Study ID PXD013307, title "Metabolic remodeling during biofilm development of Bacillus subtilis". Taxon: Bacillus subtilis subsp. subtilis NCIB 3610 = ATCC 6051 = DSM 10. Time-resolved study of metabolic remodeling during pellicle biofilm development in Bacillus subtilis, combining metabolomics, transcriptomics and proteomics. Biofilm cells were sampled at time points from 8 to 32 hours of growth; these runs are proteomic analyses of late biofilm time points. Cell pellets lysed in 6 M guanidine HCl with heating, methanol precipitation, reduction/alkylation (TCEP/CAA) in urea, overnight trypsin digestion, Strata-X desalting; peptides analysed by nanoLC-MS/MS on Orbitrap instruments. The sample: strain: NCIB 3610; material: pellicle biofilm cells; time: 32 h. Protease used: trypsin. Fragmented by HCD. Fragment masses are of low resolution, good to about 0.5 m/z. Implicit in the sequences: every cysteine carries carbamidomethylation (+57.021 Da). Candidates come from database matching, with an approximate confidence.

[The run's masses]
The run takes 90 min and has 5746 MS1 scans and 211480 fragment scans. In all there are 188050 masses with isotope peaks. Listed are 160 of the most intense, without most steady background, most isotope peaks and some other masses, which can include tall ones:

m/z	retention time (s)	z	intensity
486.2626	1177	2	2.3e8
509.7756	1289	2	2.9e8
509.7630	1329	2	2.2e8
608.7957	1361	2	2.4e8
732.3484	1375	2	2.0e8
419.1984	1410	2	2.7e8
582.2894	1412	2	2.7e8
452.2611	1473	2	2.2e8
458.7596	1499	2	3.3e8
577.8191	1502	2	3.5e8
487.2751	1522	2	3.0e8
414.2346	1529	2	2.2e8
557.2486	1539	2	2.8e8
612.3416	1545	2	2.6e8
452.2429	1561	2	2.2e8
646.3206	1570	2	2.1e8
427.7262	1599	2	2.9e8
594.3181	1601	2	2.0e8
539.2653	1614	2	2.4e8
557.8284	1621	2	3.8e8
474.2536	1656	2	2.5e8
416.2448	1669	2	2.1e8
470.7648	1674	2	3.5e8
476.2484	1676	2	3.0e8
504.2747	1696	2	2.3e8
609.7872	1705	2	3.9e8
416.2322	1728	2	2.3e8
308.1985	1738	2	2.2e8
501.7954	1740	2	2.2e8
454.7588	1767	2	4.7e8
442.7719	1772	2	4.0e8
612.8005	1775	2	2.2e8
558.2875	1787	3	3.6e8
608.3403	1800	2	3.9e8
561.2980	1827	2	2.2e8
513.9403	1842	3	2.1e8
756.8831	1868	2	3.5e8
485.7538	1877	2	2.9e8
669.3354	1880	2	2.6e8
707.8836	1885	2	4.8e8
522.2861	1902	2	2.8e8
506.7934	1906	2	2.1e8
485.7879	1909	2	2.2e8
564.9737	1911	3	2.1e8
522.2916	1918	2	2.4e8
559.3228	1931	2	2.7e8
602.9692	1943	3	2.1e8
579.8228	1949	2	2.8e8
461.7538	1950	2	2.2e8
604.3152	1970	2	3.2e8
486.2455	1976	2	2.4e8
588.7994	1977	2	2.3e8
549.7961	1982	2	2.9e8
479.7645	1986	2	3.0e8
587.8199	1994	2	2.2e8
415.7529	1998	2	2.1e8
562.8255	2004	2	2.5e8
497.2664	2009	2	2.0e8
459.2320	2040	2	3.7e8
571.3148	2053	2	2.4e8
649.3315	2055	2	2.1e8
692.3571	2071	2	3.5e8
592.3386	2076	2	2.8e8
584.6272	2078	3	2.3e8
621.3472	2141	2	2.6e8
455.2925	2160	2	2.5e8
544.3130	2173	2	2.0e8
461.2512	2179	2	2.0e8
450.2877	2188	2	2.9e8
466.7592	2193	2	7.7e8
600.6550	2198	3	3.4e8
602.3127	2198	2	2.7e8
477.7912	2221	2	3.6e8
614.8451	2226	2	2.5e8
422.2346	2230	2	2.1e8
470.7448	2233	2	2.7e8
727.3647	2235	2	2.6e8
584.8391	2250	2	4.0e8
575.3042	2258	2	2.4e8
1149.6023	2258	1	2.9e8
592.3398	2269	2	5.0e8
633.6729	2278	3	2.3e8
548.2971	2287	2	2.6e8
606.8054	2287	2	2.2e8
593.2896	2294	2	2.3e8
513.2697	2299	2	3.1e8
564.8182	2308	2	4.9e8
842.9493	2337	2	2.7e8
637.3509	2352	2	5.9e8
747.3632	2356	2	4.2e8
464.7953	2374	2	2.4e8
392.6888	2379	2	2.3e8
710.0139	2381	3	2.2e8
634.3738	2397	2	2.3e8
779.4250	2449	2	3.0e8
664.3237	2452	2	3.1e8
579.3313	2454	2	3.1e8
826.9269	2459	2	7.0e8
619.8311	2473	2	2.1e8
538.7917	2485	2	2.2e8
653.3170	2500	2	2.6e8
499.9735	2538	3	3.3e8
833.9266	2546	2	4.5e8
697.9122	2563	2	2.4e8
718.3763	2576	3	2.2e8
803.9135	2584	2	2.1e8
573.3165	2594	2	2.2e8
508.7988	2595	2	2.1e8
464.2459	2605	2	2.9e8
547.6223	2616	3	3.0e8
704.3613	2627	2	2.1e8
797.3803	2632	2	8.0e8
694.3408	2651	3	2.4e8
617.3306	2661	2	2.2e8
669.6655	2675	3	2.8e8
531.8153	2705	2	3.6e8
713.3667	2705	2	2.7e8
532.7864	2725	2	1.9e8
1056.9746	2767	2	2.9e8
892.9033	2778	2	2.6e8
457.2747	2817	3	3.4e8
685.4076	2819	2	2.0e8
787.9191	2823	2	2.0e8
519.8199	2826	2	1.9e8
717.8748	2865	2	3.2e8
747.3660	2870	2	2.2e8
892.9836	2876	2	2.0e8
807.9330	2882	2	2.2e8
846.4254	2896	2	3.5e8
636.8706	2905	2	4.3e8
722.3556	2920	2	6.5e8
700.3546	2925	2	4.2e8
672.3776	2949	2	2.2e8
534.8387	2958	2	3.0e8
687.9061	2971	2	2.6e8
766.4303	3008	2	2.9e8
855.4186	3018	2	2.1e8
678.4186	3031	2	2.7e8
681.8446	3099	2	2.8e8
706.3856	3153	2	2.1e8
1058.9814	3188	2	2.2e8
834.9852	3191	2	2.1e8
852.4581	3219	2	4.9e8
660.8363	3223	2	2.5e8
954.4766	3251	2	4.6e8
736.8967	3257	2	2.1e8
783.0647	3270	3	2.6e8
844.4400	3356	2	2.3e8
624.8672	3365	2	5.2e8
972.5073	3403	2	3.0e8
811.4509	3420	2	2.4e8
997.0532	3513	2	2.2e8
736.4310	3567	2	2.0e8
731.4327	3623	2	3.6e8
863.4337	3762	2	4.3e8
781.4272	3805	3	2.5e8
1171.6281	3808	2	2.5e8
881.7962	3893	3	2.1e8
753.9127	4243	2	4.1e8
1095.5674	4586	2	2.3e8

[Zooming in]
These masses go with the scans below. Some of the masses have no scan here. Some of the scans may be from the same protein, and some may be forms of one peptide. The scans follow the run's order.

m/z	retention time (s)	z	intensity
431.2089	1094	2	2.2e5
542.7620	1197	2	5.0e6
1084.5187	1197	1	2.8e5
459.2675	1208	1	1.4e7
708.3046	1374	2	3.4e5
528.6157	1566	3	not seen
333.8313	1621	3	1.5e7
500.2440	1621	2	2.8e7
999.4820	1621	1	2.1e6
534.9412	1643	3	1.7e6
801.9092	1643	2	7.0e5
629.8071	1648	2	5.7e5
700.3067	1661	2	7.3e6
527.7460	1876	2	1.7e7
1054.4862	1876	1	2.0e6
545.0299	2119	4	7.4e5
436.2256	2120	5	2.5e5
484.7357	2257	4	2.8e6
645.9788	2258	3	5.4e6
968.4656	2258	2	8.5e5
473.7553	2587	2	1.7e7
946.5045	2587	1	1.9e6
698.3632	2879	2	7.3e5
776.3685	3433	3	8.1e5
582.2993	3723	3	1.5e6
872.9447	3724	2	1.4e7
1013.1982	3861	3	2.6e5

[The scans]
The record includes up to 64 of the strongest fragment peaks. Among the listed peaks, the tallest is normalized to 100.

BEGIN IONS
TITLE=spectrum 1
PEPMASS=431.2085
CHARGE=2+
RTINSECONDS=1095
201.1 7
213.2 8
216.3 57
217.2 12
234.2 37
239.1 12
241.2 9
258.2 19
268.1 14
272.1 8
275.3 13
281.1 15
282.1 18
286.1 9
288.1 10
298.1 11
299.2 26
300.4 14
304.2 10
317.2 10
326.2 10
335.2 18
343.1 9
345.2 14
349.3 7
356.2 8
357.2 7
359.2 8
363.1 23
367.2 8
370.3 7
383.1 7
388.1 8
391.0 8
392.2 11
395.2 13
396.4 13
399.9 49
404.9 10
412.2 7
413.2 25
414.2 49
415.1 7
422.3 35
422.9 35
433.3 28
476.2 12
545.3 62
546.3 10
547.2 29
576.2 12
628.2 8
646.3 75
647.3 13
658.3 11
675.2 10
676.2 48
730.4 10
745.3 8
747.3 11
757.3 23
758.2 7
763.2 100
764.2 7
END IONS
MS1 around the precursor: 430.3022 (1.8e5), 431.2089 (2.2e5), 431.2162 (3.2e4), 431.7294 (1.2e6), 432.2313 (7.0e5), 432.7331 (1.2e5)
Ions assigned: none made
Candidate: none found

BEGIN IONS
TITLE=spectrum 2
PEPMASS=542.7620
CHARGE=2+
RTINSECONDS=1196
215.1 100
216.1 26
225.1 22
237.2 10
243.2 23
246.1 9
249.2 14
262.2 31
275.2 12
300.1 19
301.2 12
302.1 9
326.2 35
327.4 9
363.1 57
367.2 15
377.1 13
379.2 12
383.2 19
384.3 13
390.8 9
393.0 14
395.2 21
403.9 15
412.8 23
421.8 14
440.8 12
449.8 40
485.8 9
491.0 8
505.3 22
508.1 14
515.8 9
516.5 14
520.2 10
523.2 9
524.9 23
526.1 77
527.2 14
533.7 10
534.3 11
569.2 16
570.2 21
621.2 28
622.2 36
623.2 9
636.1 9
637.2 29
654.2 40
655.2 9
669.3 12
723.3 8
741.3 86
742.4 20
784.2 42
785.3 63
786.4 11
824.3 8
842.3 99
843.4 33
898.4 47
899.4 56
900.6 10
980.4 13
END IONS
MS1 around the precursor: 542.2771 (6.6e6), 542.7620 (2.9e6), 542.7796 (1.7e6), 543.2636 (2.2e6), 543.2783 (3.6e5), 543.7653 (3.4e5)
Ions assigned:
- y2 +DK, 262.2
- y3 +T, 363.1
- y4 +Y, 526.1
- y5 +Q, 654.2
- y6 +S, 741.3
- y7 +T, 842.3
- y7^2, 421.8
- b2 +EL, 243.2
- y5-NH3, 637.2
- y6-H2O, 723.3
- y7-H2O, 824.3
- b2-H2O, 225.1
- b3-H2O, 326.2
- a2, 215.1
- precursor-H2O^2, 533.7
- y4+i, 527.2
- y5+i, 655.2
- y6+i, 742.4
- y7+i, 843.4
Candidate: ELTSQYTDK (99%)

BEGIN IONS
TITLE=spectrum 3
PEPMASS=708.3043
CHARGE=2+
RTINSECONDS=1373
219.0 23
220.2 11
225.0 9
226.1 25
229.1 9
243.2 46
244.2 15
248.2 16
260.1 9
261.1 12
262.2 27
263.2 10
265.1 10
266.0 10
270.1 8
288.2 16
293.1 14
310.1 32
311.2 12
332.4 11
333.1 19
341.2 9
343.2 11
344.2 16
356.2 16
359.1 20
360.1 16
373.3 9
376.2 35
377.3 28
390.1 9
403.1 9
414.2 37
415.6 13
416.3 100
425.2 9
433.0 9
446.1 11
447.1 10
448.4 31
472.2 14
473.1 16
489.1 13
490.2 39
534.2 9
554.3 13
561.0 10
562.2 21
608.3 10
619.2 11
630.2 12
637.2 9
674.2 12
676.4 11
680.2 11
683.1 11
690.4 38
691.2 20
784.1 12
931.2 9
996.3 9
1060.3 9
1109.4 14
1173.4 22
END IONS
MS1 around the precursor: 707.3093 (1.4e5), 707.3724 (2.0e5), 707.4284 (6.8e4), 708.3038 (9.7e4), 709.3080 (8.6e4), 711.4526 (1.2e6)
Ions assigned:
- y2 +YK, 310.1
- y3 +D, 425.2
- y4 +E, 554.3
- y5 +E, 683.1
- y7 +M[+15.9949]T, 931.2
- y8 +E, 1060.3
- y9 +L, 1173.4
- b2 +NQ, 243.2
- b3 +L, 356.2
- y2-NH3, 293.1
- b2-H2O, 225.0
- b2-NH3, 226.1
Candidate: NQLEM[+15.9949]TEEDYK (99%)

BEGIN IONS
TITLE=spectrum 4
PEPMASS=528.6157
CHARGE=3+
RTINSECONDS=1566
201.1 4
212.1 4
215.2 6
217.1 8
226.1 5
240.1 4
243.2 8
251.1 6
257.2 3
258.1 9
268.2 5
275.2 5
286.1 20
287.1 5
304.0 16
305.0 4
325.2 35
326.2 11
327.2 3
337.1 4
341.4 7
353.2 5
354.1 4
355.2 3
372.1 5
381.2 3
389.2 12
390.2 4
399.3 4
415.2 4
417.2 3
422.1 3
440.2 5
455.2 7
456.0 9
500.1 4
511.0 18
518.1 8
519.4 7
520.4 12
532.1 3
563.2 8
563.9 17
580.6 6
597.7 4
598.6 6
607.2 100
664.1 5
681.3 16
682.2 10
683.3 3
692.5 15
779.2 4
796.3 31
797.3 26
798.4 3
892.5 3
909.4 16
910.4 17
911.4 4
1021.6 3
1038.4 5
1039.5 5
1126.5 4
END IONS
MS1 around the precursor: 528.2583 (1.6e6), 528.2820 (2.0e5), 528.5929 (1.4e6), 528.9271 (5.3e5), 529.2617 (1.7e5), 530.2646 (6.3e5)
Ions assigned: none made
Candidate: none found

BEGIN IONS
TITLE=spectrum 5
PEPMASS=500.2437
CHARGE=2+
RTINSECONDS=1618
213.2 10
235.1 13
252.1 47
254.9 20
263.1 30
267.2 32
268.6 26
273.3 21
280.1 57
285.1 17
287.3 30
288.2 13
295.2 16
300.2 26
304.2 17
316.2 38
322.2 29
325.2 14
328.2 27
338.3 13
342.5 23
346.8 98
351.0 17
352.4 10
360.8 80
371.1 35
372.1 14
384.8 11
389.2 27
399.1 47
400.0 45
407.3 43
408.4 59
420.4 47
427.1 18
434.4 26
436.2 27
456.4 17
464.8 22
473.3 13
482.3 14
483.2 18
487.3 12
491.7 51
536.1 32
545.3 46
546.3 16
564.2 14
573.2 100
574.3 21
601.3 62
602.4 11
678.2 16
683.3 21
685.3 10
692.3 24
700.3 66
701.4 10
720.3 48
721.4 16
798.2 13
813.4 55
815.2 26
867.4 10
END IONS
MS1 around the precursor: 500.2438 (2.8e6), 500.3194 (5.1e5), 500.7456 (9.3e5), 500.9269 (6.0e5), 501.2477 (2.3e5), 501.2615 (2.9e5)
Ions assigned:
- y2 +FN, 280.1
- y3 +F, 427.1
- y4 +H, 564.2
- y5 +N, 678.2
- y6 +H, 815.2
- y6^2, 408.4
- y7^2 +L, 464.8
- b3 +ALH, 322.2
- b4 +N, 436.2
- b5 +H, 573.2
- b5^2, 287.3
- b6 +F, 720.3
- b6^2, 360.8
- b7 +F, 867.4
- y2-NH3, 263.1
- b3-H2O, 304.2
- b5+i, 574.3
- b6+i, 721.4
Candidate: ALHNHFFN (99%)

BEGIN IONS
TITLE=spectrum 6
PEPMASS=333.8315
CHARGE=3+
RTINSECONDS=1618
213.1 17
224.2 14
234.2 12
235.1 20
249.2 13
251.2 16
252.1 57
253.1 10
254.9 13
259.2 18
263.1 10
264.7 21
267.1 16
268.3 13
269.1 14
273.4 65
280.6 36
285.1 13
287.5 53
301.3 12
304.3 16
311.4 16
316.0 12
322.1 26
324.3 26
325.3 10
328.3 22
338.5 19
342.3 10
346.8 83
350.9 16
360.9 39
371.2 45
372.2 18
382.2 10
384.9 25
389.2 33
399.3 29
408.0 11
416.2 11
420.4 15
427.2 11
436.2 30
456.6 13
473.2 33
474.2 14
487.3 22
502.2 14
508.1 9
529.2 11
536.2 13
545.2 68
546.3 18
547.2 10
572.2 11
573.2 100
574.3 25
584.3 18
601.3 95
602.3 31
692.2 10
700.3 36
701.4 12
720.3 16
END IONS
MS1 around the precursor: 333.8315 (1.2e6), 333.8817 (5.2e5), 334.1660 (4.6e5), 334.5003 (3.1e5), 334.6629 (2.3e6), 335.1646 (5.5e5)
The same neutral mass as scan 5, in a different charge state and at about the same time. The peaks in common include scan 5's b3, b4, b5, b5^2, b6, b6^2 and y3.
Ions assigned:
- y3 +FFN, 427.2
- b3 +ALH, 322.1
- b4 +N, 436.2
- b5 +H, 573.2
- b5^2, 287.5
- b6 +F, 720.3
- b6^2, 360.9
- b5+i, 574.3
Candidate: ALHNHFFN (90%)

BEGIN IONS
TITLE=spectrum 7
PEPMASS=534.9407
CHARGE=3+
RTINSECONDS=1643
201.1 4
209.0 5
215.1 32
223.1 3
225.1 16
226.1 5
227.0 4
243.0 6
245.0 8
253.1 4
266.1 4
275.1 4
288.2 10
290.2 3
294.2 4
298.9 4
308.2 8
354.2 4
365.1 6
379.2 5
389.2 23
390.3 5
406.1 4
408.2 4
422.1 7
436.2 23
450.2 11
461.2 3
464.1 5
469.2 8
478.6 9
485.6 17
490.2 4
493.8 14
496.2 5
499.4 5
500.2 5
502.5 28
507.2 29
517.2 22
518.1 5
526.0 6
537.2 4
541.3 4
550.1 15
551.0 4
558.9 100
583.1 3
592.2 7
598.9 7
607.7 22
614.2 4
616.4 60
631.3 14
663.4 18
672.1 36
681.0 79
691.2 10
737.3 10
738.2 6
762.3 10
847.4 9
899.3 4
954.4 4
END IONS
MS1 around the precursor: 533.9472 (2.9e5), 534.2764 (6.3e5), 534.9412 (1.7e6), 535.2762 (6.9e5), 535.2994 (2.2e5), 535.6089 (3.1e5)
Ions assigned:
- y2 +LR, 288.2
- y3 +T, 389.2
- y4 +Q, 517.2
- y5 +N, 631.3
- y7 +SE, 847.4
- y8^2 +R, 502.5
- y9^2 +L, 558.9
- y10^2 +D, 616.4
- y11^2 +E, 681.0
- y12^2 +L, 737.3
- b2 +EL, 243.0
- b2-H2O, 225.1
- b4-H2O, 469.2
- b8-H2O, 954.4
- a2, 215.1
- y3+i, 390.3
- y4+i, 518.1
Candidate: ELEDLRSENQTLR (99%)

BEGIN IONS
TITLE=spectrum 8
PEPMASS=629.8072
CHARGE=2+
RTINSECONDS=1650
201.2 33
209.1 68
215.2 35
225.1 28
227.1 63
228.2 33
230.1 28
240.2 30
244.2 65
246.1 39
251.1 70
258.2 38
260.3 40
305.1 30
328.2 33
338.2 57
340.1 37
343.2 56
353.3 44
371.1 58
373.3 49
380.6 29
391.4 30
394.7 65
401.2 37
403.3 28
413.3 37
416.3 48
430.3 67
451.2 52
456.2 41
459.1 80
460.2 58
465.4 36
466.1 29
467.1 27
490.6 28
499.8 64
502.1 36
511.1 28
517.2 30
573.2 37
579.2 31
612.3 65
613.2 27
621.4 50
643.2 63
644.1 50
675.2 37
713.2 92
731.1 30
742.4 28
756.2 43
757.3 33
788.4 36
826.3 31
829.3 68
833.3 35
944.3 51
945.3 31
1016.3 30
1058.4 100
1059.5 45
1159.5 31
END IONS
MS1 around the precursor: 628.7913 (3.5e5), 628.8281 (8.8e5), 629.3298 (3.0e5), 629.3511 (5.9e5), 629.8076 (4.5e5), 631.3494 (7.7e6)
Ions assigned:
- y2 +YR, 338.2
- y3 +L, 451.2
- y4 +Q, 579.2
- y5 +Y, 742.4
- y6 +S, 829.3
- y7 +D, 944.3
- y8 +N, 1058.4
- y9 +T, 1159.5
- b5, 517.2
- y7+i, 945.3
- y8+i, 1059.5
Candidate: VTNDSYQLYR (99%)

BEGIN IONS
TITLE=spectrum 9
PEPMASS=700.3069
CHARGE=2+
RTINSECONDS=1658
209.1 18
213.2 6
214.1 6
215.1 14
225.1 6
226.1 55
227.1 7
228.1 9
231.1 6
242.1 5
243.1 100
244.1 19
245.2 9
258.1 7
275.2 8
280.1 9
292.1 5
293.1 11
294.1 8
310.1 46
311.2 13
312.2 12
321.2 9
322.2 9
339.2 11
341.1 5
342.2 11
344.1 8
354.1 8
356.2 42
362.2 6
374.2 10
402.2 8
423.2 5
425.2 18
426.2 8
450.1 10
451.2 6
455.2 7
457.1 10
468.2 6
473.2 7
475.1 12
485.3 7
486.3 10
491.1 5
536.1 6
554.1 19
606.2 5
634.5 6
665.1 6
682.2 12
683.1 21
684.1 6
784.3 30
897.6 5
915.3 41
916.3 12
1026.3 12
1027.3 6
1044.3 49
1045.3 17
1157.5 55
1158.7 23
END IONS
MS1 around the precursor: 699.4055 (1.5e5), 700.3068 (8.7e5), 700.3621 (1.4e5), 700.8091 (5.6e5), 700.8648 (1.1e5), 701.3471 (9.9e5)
Compared with scan 3, this peptide measures about 15.99 Da lighter. The peaks in common include that scan's b2, b3, y2, y3, y4 and y5. Moved by the same mass: that scan's y7 to 915.3, y8 to 1044.3, y9 to 1157.5.
Ions assigned:
- y2 +YK, 310.1
- y3 +D, 425.2
- y4 +E, 554.1
- y5 +E, 683.1
- y5^2, 342.2
- y6 +T, 784.3
- y7 +M, 915.3
- y8 +E, 1044.3
- y9 +L, 1157.5
- b2 +NQ, 243.1
- b3 +L, 356.2
- b4 +E, 485.3
- y2-H2O, 292.1
- y2-NH3, 293.1
- y4-H2O, 536.1
- y8-H2O, 1026.3
- b2-H2O, 225.1
- b2-NH3, 226.1
- b3-NH3, 339.2
- b4-NH3, 468.2
- a2, 215.1
- a4, 457.1
- y5+i, 684.1
- y7+i, 916.3
- y8+i, 1045.3
- y9+i, 1158.7
Candidate: NQLEMTEEDYK (99%)

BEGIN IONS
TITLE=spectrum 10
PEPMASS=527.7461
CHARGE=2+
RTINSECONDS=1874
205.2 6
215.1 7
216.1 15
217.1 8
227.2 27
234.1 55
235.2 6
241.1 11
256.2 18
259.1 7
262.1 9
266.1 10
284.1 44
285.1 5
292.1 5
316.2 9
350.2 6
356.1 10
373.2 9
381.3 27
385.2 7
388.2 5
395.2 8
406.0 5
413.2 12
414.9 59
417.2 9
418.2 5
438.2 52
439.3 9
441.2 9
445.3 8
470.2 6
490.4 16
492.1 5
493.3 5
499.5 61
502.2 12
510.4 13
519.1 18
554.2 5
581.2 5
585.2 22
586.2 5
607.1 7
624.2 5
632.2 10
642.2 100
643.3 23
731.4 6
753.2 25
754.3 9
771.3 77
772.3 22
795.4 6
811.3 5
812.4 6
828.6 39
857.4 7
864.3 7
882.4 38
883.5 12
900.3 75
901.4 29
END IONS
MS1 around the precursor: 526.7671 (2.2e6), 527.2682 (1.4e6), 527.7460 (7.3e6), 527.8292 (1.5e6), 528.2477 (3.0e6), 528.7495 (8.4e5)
Ions assigned:
- y2 +SK, 234.1
- y3 +F, 381.3
- y4 +G, 438.2
- y5 +F, 585.2
- y6 +G, 642.2
- y7 +E, 771.3
- y8 +E, 900.3
- y9^2 +P, 499.5
- b3 +GPE, 284.1
- b4 +E, 413.2
- b5 +G, 470.2
- y2-H2O, 216.1
- y6-H2O, 624.2
- b3-H2O, 266.1
- b4-H2O, 395.2
- a3, 256.2
- a4, 385.2
- y4+i, 439.3
- y5+i, 586.2
- y6+i, 643.3
- y7+i, 772.3
- y8+i, 901.4
Candidate: GPEEGFGFSK (99%)

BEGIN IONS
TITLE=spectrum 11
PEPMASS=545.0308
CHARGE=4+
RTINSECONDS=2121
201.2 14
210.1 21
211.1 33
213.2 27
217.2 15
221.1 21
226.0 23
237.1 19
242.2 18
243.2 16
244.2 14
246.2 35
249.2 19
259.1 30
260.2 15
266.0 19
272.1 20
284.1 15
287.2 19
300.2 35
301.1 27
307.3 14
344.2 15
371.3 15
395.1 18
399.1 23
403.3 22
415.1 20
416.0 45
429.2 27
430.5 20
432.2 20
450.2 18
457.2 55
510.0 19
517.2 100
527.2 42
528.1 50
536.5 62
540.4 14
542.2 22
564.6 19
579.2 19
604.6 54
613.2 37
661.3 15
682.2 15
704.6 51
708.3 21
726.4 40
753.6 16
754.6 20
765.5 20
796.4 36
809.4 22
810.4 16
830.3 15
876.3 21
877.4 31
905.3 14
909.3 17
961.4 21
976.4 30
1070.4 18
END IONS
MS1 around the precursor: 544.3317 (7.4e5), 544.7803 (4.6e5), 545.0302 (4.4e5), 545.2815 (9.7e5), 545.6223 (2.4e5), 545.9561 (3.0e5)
Ions assigned:
- y3 +FKR, 450.2
- y4 +E, 579.2
- y5 +E, 708.3
- y6 +T, 809.4
- y8 +NF, 1070.4
- y9^2 +H, 604.6
- y10^2 +L, 661.3
- y11^2 +S, 704.6
- b2 +IK, 242.2
- b5 +NGE, 542.2
- b12^3, 457.2
- y3-H2O, 432.2
- b13-H2O^2, 726.4
Candidate: IKNGEEVSLHNFTEEFKR (99%)

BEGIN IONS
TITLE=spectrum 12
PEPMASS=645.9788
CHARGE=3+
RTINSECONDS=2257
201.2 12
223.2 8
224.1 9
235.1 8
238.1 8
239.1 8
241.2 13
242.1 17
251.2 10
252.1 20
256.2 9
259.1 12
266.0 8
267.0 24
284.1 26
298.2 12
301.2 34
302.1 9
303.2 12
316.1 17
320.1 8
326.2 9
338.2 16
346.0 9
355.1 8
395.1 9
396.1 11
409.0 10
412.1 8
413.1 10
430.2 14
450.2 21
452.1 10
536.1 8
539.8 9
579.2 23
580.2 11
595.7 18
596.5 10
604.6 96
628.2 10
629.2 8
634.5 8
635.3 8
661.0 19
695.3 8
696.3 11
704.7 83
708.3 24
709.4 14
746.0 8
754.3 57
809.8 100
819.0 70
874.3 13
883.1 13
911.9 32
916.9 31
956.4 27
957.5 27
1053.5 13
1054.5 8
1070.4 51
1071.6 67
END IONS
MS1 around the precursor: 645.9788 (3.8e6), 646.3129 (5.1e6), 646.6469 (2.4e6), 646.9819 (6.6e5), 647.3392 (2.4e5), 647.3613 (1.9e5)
Relative to scan 11, this peptide measures about 241.18 Da lighter. The peaks in common include that scan's y3, y4, y5, y8, y9^2, y10^2 and y11^2. Shifted by that mass: that scan's b5 to 301.2 (b3 here).
Ions assigned:
- y2 +KR, 303.2
- y3 +F, 450.2
- y4 +E, 579.2
- y5 +E, 708.3
- y7 +FT, 956.4
- y8 +N, 1070.4
- y8^2, 536.1
- y9^2 +H, 604.6
- y10^2 +L, 661.0
- y11^2 +S, 704.7
- y12^2 +V, 754.3
- y14^2 +EE, 883.1
- y15^2 +G, 911.9
- b3 +NGE, 301.2
- b4 +E, 430.2
- y8-NH3, 1053.5
- y11-H2O^2, 695.3
- b4-H2O, 412.1
- b4-NH3, 413.1
- y4+i, 580.2
- y5+i, 709.4
- y8-NH3+i, 1054.5
Candidate: NGEEVSLHNFTEEFKR (99%)

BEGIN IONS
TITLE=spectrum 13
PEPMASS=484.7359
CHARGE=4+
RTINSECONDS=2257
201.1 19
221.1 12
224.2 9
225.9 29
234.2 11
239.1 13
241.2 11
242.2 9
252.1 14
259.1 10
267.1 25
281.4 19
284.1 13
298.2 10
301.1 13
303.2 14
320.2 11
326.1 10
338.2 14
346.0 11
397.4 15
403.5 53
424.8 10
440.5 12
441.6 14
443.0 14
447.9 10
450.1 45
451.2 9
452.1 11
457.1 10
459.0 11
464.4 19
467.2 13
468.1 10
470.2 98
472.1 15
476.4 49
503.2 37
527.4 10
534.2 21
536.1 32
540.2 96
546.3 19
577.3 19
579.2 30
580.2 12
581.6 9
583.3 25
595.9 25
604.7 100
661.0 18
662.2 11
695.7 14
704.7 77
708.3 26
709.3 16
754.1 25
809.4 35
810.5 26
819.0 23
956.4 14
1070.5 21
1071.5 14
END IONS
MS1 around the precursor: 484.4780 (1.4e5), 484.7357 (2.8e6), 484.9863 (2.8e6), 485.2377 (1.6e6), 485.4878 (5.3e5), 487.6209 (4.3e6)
The same neutral mass as scan 12, in a different charge state and at about the same time. Recurring here: scan 12's y5, y7, y8, y8^2, y9^2, y10^2, y11^2 and y12^2.
Ions assigned:
- y2 +KR, 303.2
- y3 +F, 450.1
- y4 +E, 579.2
- y5 +E, 708.3
- y6 +T, 809.4
- y7 +F, 956.4
- y8 +N, 1070.5
- y8^2, 536.1
- y9^2 +H, 604.7
- y9^3, 403.5
- y10^2 +L, 661.0
- y11^2 +S, 704.7
- y11^3, 470.2
- y12^2 +V, 754.1
- y12^3, 503.2
- b3 +NGE, 301.1
- b8-H2O^2, 424.8
- y3+i, 451.2
- y4+i, 580.2
- y8+i, 1071.5
Candidate: NGEEVSLHNFTEEFKR (99%)

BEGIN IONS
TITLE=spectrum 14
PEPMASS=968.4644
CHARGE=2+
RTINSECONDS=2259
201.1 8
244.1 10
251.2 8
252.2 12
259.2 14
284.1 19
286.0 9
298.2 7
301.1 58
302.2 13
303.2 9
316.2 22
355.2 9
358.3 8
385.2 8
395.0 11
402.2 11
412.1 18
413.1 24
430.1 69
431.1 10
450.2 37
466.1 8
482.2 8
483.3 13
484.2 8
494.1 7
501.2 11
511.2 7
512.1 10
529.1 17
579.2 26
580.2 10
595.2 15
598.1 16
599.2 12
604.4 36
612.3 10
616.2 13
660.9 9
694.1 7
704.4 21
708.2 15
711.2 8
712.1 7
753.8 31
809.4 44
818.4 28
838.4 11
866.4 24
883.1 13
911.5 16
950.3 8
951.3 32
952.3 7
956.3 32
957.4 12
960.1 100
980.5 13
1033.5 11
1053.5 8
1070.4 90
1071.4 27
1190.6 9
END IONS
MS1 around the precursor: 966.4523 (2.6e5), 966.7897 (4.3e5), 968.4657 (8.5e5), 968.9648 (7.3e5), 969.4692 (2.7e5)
The same neutral mass as scan 13, at another charge and at about the same time. Recurring here: that scan's y5, y6, y7, y8, y9^2, y10^2, y11^2 and y12^2.
Ions assigned:
- y3 +FKR, 450.2
- y4 +E, 579.2
- y5 +E, 708.2
- y6 +T, 809.4
- y7 +F, 956.3
- y8 +N, 1070.4
- y9^2 +H, 604.4
- y10^2 +L, 660.9
- y11^2 +S, 704.4
- y12^2 +V, 753.8
- y13^2 +E, 818.4
- y14^2 +E, 883.1
- y15^2 +G, 911.5
- b3 +NGE, 301.1
- b4 +E, 430.1
- b5 +V, 529.1
- b6 +S, 616.2
- b8 +LH, 866.4
- b9 +N, 980.5
- b3-NH3, 284.1
- b4-H2O, 412.1
- b4-NH3, 413.1
- b5-H2O, 511.2
- b5-NH3, 512.1
- b6-H2O, 598.1
- b7-H2O, 711.2
- a4, 402.2
- a5, 501.2
- a8, 838.4
- b4+i, 431.1
- y4+i, 580.2
- y7+i, 957.4
- y8+i, 1071.4
Candidate: NGEEVSLHNFTEEFKR (99%)

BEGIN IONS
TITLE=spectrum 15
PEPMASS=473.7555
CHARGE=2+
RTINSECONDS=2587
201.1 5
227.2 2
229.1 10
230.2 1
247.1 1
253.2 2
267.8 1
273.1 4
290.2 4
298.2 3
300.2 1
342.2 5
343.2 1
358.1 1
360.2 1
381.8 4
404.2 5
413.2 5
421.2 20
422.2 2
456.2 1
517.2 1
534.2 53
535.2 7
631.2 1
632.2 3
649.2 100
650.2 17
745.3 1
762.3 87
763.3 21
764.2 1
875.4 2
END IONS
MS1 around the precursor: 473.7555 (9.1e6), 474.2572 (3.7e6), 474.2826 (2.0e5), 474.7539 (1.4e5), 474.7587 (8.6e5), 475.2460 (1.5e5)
Ions assigned:
- y2 +DR, 290.2
- y3 +M, 421.2
- y4 +I, 534.2
- y5 +D, 649.2
- y6 +I, 762.3
- y6^2, 381.8
- y7 +L, 875.4
- b3 +ALI, 298.2
- b4 +D, 413.2
- y2-NH3, 273.1
- y3-NH3, 404.2
- y5-NH3, 632.2
- y3+i, 422.2
- y4+i, 535.2
- y5+i, 650.2
- y6+i, 763.3
Candidate: ALIDIMDR (99%)

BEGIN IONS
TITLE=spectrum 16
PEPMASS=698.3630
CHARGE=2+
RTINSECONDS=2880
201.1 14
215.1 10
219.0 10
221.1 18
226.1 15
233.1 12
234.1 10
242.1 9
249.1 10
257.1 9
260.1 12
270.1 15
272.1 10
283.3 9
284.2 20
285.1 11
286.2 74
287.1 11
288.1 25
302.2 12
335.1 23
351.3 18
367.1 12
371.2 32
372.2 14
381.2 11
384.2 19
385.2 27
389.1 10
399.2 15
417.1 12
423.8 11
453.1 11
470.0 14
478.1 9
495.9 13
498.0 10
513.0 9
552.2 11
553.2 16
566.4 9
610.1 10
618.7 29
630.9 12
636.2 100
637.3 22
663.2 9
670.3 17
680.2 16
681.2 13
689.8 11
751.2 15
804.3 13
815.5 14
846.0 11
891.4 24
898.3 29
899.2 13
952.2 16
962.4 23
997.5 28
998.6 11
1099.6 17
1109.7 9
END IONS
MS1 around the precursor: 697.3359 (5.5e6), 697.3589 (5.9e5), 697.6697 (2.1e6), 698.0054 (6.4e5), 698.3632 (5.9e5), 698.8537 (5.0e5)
Ions assigned:
- y3 +TSK, 335.1
- y6 +PGF, 636.2
- y7 +D, 751.2
- y8 +F, 898.3
- y9 +V, 997.5
- b3 +IGD, 286.2
- b4 +I, 399.2
- b4-H2O, 381.2
- a4, 371.2
- y6+i, 637.3
- y8+i, 899.2
- y9+i, 998.6
Candidate: IGDIVFDPGFTSK (99%)

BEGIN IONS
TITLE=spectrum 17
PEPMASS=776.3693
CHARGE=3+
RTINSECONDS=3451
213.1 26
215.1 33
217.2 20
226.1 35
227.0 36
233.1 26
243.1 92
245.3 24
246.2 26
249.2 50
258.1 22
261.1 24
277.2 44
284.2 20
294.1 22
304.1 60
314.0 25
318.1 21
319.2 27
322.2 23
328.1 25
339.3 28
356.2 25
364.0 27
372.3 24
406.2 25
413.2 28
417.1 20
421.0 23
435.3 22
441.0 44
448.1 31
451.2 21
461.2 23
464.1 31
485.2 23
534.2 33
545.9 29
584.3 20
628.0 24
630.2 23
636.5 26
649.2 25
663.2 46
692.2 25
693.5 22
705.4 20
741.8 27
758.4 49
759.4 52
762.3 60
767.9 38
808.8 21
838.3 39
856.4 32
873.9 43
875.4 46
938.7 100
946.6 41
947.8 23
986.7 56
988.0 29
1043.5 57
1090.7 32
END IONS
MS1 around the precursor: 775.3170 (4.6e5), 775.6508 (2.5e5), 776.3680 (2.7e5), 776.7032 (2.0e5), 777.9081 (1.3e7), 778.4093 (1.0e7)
Against scan 9, the neutral mass is about 927.49 Da heavier. Shared peaks include scan 9's b2, b3 and b4.
Ions assigned:
- y3 +MDR, 421.0
- y4 +I, 534.2
- y5 +D, 649.2
- y6 +I, 762.3
- y7 +L, 875.4
- y8 +A, 946.6
- y12^2, 741.8
- y14^2 +TE, 856.4
- y16^2 +EM, 986.7
- y17^2 +L, 1043.5
- b2 +NQ, 243.1
- b3 +L, 356.2
- b4 +E, 485.2
- b9^2, 545.9
- a2, 215.1
- a3, 328.1
Candidate: NQLEMTEEDYKALIDIMDR (99%)

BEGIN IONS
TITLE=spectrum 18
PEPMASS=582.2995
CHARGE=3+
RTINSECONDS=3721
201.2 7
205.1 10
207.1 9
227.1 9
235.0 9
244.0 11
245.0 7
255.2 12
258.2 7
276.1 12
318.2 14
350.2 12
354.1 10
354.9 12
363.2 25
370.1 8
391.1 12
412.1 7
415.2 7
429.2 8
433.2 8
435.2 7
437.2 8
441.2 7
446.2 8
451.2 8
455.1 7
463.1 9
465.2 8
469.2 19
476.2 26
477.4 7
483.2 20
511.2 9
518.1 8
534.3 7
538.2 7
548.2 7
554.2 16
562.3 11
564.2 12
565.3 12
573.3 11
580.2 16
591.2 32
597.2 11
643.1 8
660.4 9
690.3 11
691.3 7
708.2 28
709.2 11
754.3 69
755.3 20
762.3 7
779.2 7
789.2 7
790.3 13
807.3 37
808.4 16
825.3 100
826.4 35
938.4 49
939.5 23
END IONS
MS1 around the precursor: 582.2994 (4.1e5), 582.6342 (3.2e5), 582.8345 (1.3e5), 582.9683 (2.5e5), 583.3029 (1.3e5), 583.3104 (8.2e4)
Ions assigned:
- y2 +EK, 276.1
- y3 +S, 363.2
- y4 +L, 476.2
- y5 +D, 591.2
- y6 +Y, 754.3
- y7 +A, 825.3
- y8 +L, 938.4
- b2 +FG, 205.1
- b3 +L, 318.2
- b4 +F, 465.2
- b5 +D, 580.2
- b6 +Q, 708.2
- b7 +V, 807.3
- b5-H2O, 562.3
- b6-H2O, 690.3
- a4, 437.2
- y4+i, 477.4
- b6+i, 709.2
- y6+i, 755.3
- b7+i, 808.4
- y7+i, 826.4
- y8+i, 939.5
Candidate: FGLFDQVLAYDLSEK (99%)

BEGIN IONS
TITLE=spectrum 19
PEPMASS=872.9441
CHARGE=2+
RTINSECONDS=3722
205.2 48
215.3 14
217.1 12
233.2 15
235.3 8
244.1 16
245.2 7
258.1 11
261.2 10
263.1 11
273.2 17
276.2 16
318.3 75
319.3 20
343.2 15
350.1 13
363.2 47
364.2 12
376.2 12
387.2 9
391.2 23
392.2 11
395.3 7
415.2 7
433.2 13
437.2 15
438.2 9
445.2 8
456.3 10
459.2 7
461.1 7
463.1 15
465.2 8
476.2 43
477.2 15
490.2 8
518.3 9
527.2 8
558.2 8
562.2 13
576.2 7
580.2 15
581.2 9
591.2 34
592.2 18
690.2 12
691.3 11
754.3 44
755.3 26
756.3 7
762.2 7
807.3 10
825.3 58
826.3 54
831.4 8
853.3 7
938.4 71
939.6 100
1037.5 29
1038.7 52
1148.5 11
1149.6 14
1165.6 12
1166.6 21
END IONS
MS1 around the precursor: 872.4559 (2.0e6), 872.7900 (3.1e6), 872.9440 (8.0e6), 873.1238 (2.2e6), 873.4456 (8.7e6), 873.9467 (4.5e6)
The same neutral mass as scan 18, at another charge and at about the same time. The peaks in common include scan 18's b7, y2, y3, y4, y5, y6, y7 and y8.
Ions assigned:
- y2 +EK, 276.2
- y3 +S, 363.2
- y4 +L, 476.2
- y5 +D, 591.2
- y6 +Y, 754.3
- y7 +A, 825.3
- y8 +L, 938.4
- y9 +V, 1037.5
- y10 +Q, 1165.6
- b2 +FG, 205.2
- b3 +L, 318.3
- b4 +F, 465.2
- b5 +D, 580.2
- b7 +QV, 807.3
- y2-H2O, 258.1
- y4-NH3, 459.2
- y10-NH3, 1148.5
- b5-H2O, 562.2
- b6-H2O, 690.2
- a4, 437.2
- y3+i, 364.2
- y4+i, 477.2
- y6+i, 755.3
Candidate: FGLFDQVLAYDLSEK (99%)

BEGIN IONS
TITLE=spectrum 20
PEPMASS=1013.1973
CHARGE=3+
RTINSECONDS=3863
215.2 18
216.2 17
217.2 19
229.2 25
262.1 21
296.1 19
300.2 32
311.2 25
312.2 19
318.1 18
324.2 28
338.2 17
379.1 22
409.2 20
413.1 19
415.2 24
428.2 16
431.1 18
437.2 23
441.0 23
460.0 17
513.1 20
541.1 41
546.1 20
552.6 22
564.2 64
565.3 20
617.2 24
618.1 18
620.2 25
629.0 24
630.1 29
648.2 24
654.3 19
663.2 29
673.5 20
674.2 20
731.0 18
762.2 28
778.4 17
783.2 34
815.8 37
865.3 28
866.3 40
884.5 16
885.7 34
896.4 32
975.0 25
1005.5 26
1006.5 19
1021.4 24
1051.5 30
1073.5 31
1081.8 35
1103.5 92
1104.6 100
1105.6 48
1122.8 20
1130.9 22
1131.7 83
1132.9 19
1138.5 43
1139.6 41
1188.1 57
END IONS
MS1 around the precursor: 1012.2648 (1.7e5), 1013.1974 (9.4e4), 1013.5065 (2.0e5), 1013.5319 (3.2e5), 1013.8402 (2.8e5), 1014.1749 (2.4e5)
Ions assigned:
- y2 +YR, 338.2
- y4 +PE, 564.2
- y5 +V, 663.2
- y6 +V, 762.2
- y8 +MI, 1006.5
- y9 +P, 1103.5
- y18^2, 1073.5
- b3 +LGE, 300.2
- b4 +L, 413.1
- b9, 1021.4
- b11^2 +PD, 617.2
- b19^2, 1081.8
- b20^2 +I, 1138.5
- b21^2 +V, 1188.1
- y4+i, 565.3
Candidate: LGELVDEHQPDIIINTFPMIVVPEYR (99%)

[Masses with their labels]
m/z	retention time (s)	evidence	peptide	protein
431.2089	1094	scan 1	unknown	-
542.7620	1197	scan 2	ELTSQYTDK	yqxJ
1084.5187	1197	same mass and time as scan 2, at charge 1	ELTSQYTDK	yqxJ
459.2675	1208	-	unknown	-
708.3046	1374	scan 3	NQLEM[+15.9949]TEEDYK	gerR
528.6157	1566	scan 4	unknown	-
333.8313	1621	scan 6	ALHNHFFN	yqxJ
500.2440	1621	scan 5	ALHNHFFN	yqxJ
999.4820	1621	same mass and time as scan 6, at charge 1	ALHNHFFN	yqxJ
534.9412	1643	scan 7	ELEDLRSENQTLR	gerR
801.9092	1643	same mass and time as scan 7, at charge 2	ELEDLRSENQTLR	gerR
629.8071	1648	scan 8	VTNDSYQLYR	glnK
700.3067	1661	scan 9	NQLEMTEEDYK	gerR
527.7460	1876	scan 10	GPEEGFGFSK	yqxJ
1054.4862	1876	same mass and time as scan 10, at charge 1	GPEEGFGFSK	yqxJ
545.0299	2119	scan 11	IKNGEEVSLHNFTEEFKR	yqxJ
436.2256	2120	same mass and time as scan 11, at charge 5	IKNGEEVSLHNFTEEFKR	yqxJ
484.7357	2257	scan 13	NGEEVSLHNFTEEFKR	yqxJ
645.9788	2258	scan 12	NGEEVSLHNFTEEFKR	yqxJ
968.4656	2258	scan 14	NGEEVSLHNFTEEFKR	yqxJ
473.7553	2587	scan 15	ALIDIMDR	gerR
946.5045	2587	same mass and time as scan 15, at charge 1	ALIDIMDR	gerR
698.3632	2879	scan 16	IGDIVFDPGFTSK	glnK
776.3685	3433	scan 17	NQLEMTEEDYKALIDIMDR	gerR
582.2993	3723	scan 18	FGLFDQVLAYDLSEK	yqxJ
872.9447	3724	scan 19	FGLFDQVLAYDLSEK	yqxJ
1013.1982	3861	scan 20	LGELVDEHQPDIIINTFPMIVVPEYR	ugtP

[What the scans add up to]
- Scans 2, 5, 6, 10, 11, 12, 13, 14, 18 and 19: 6 peptides of Uncharacterized protein YqxJ (yqxJ, P24809). These scans cover residues 35-49, 56-82 and 103-120 of its 120 residues.
- Scans 3, 7, 9, 15 and 17: 4 peptides of Sporulation-specific transcriptional regulator GerR (gerR, O34549). These scans cover residues 142-173 of its 193 residues.
- Scans 8 and 16: 2 peptides of Sensor histidine kinase GlnK (glnK, P40758). These scans cover residues 201-210 and 347-359 of its 410 residues.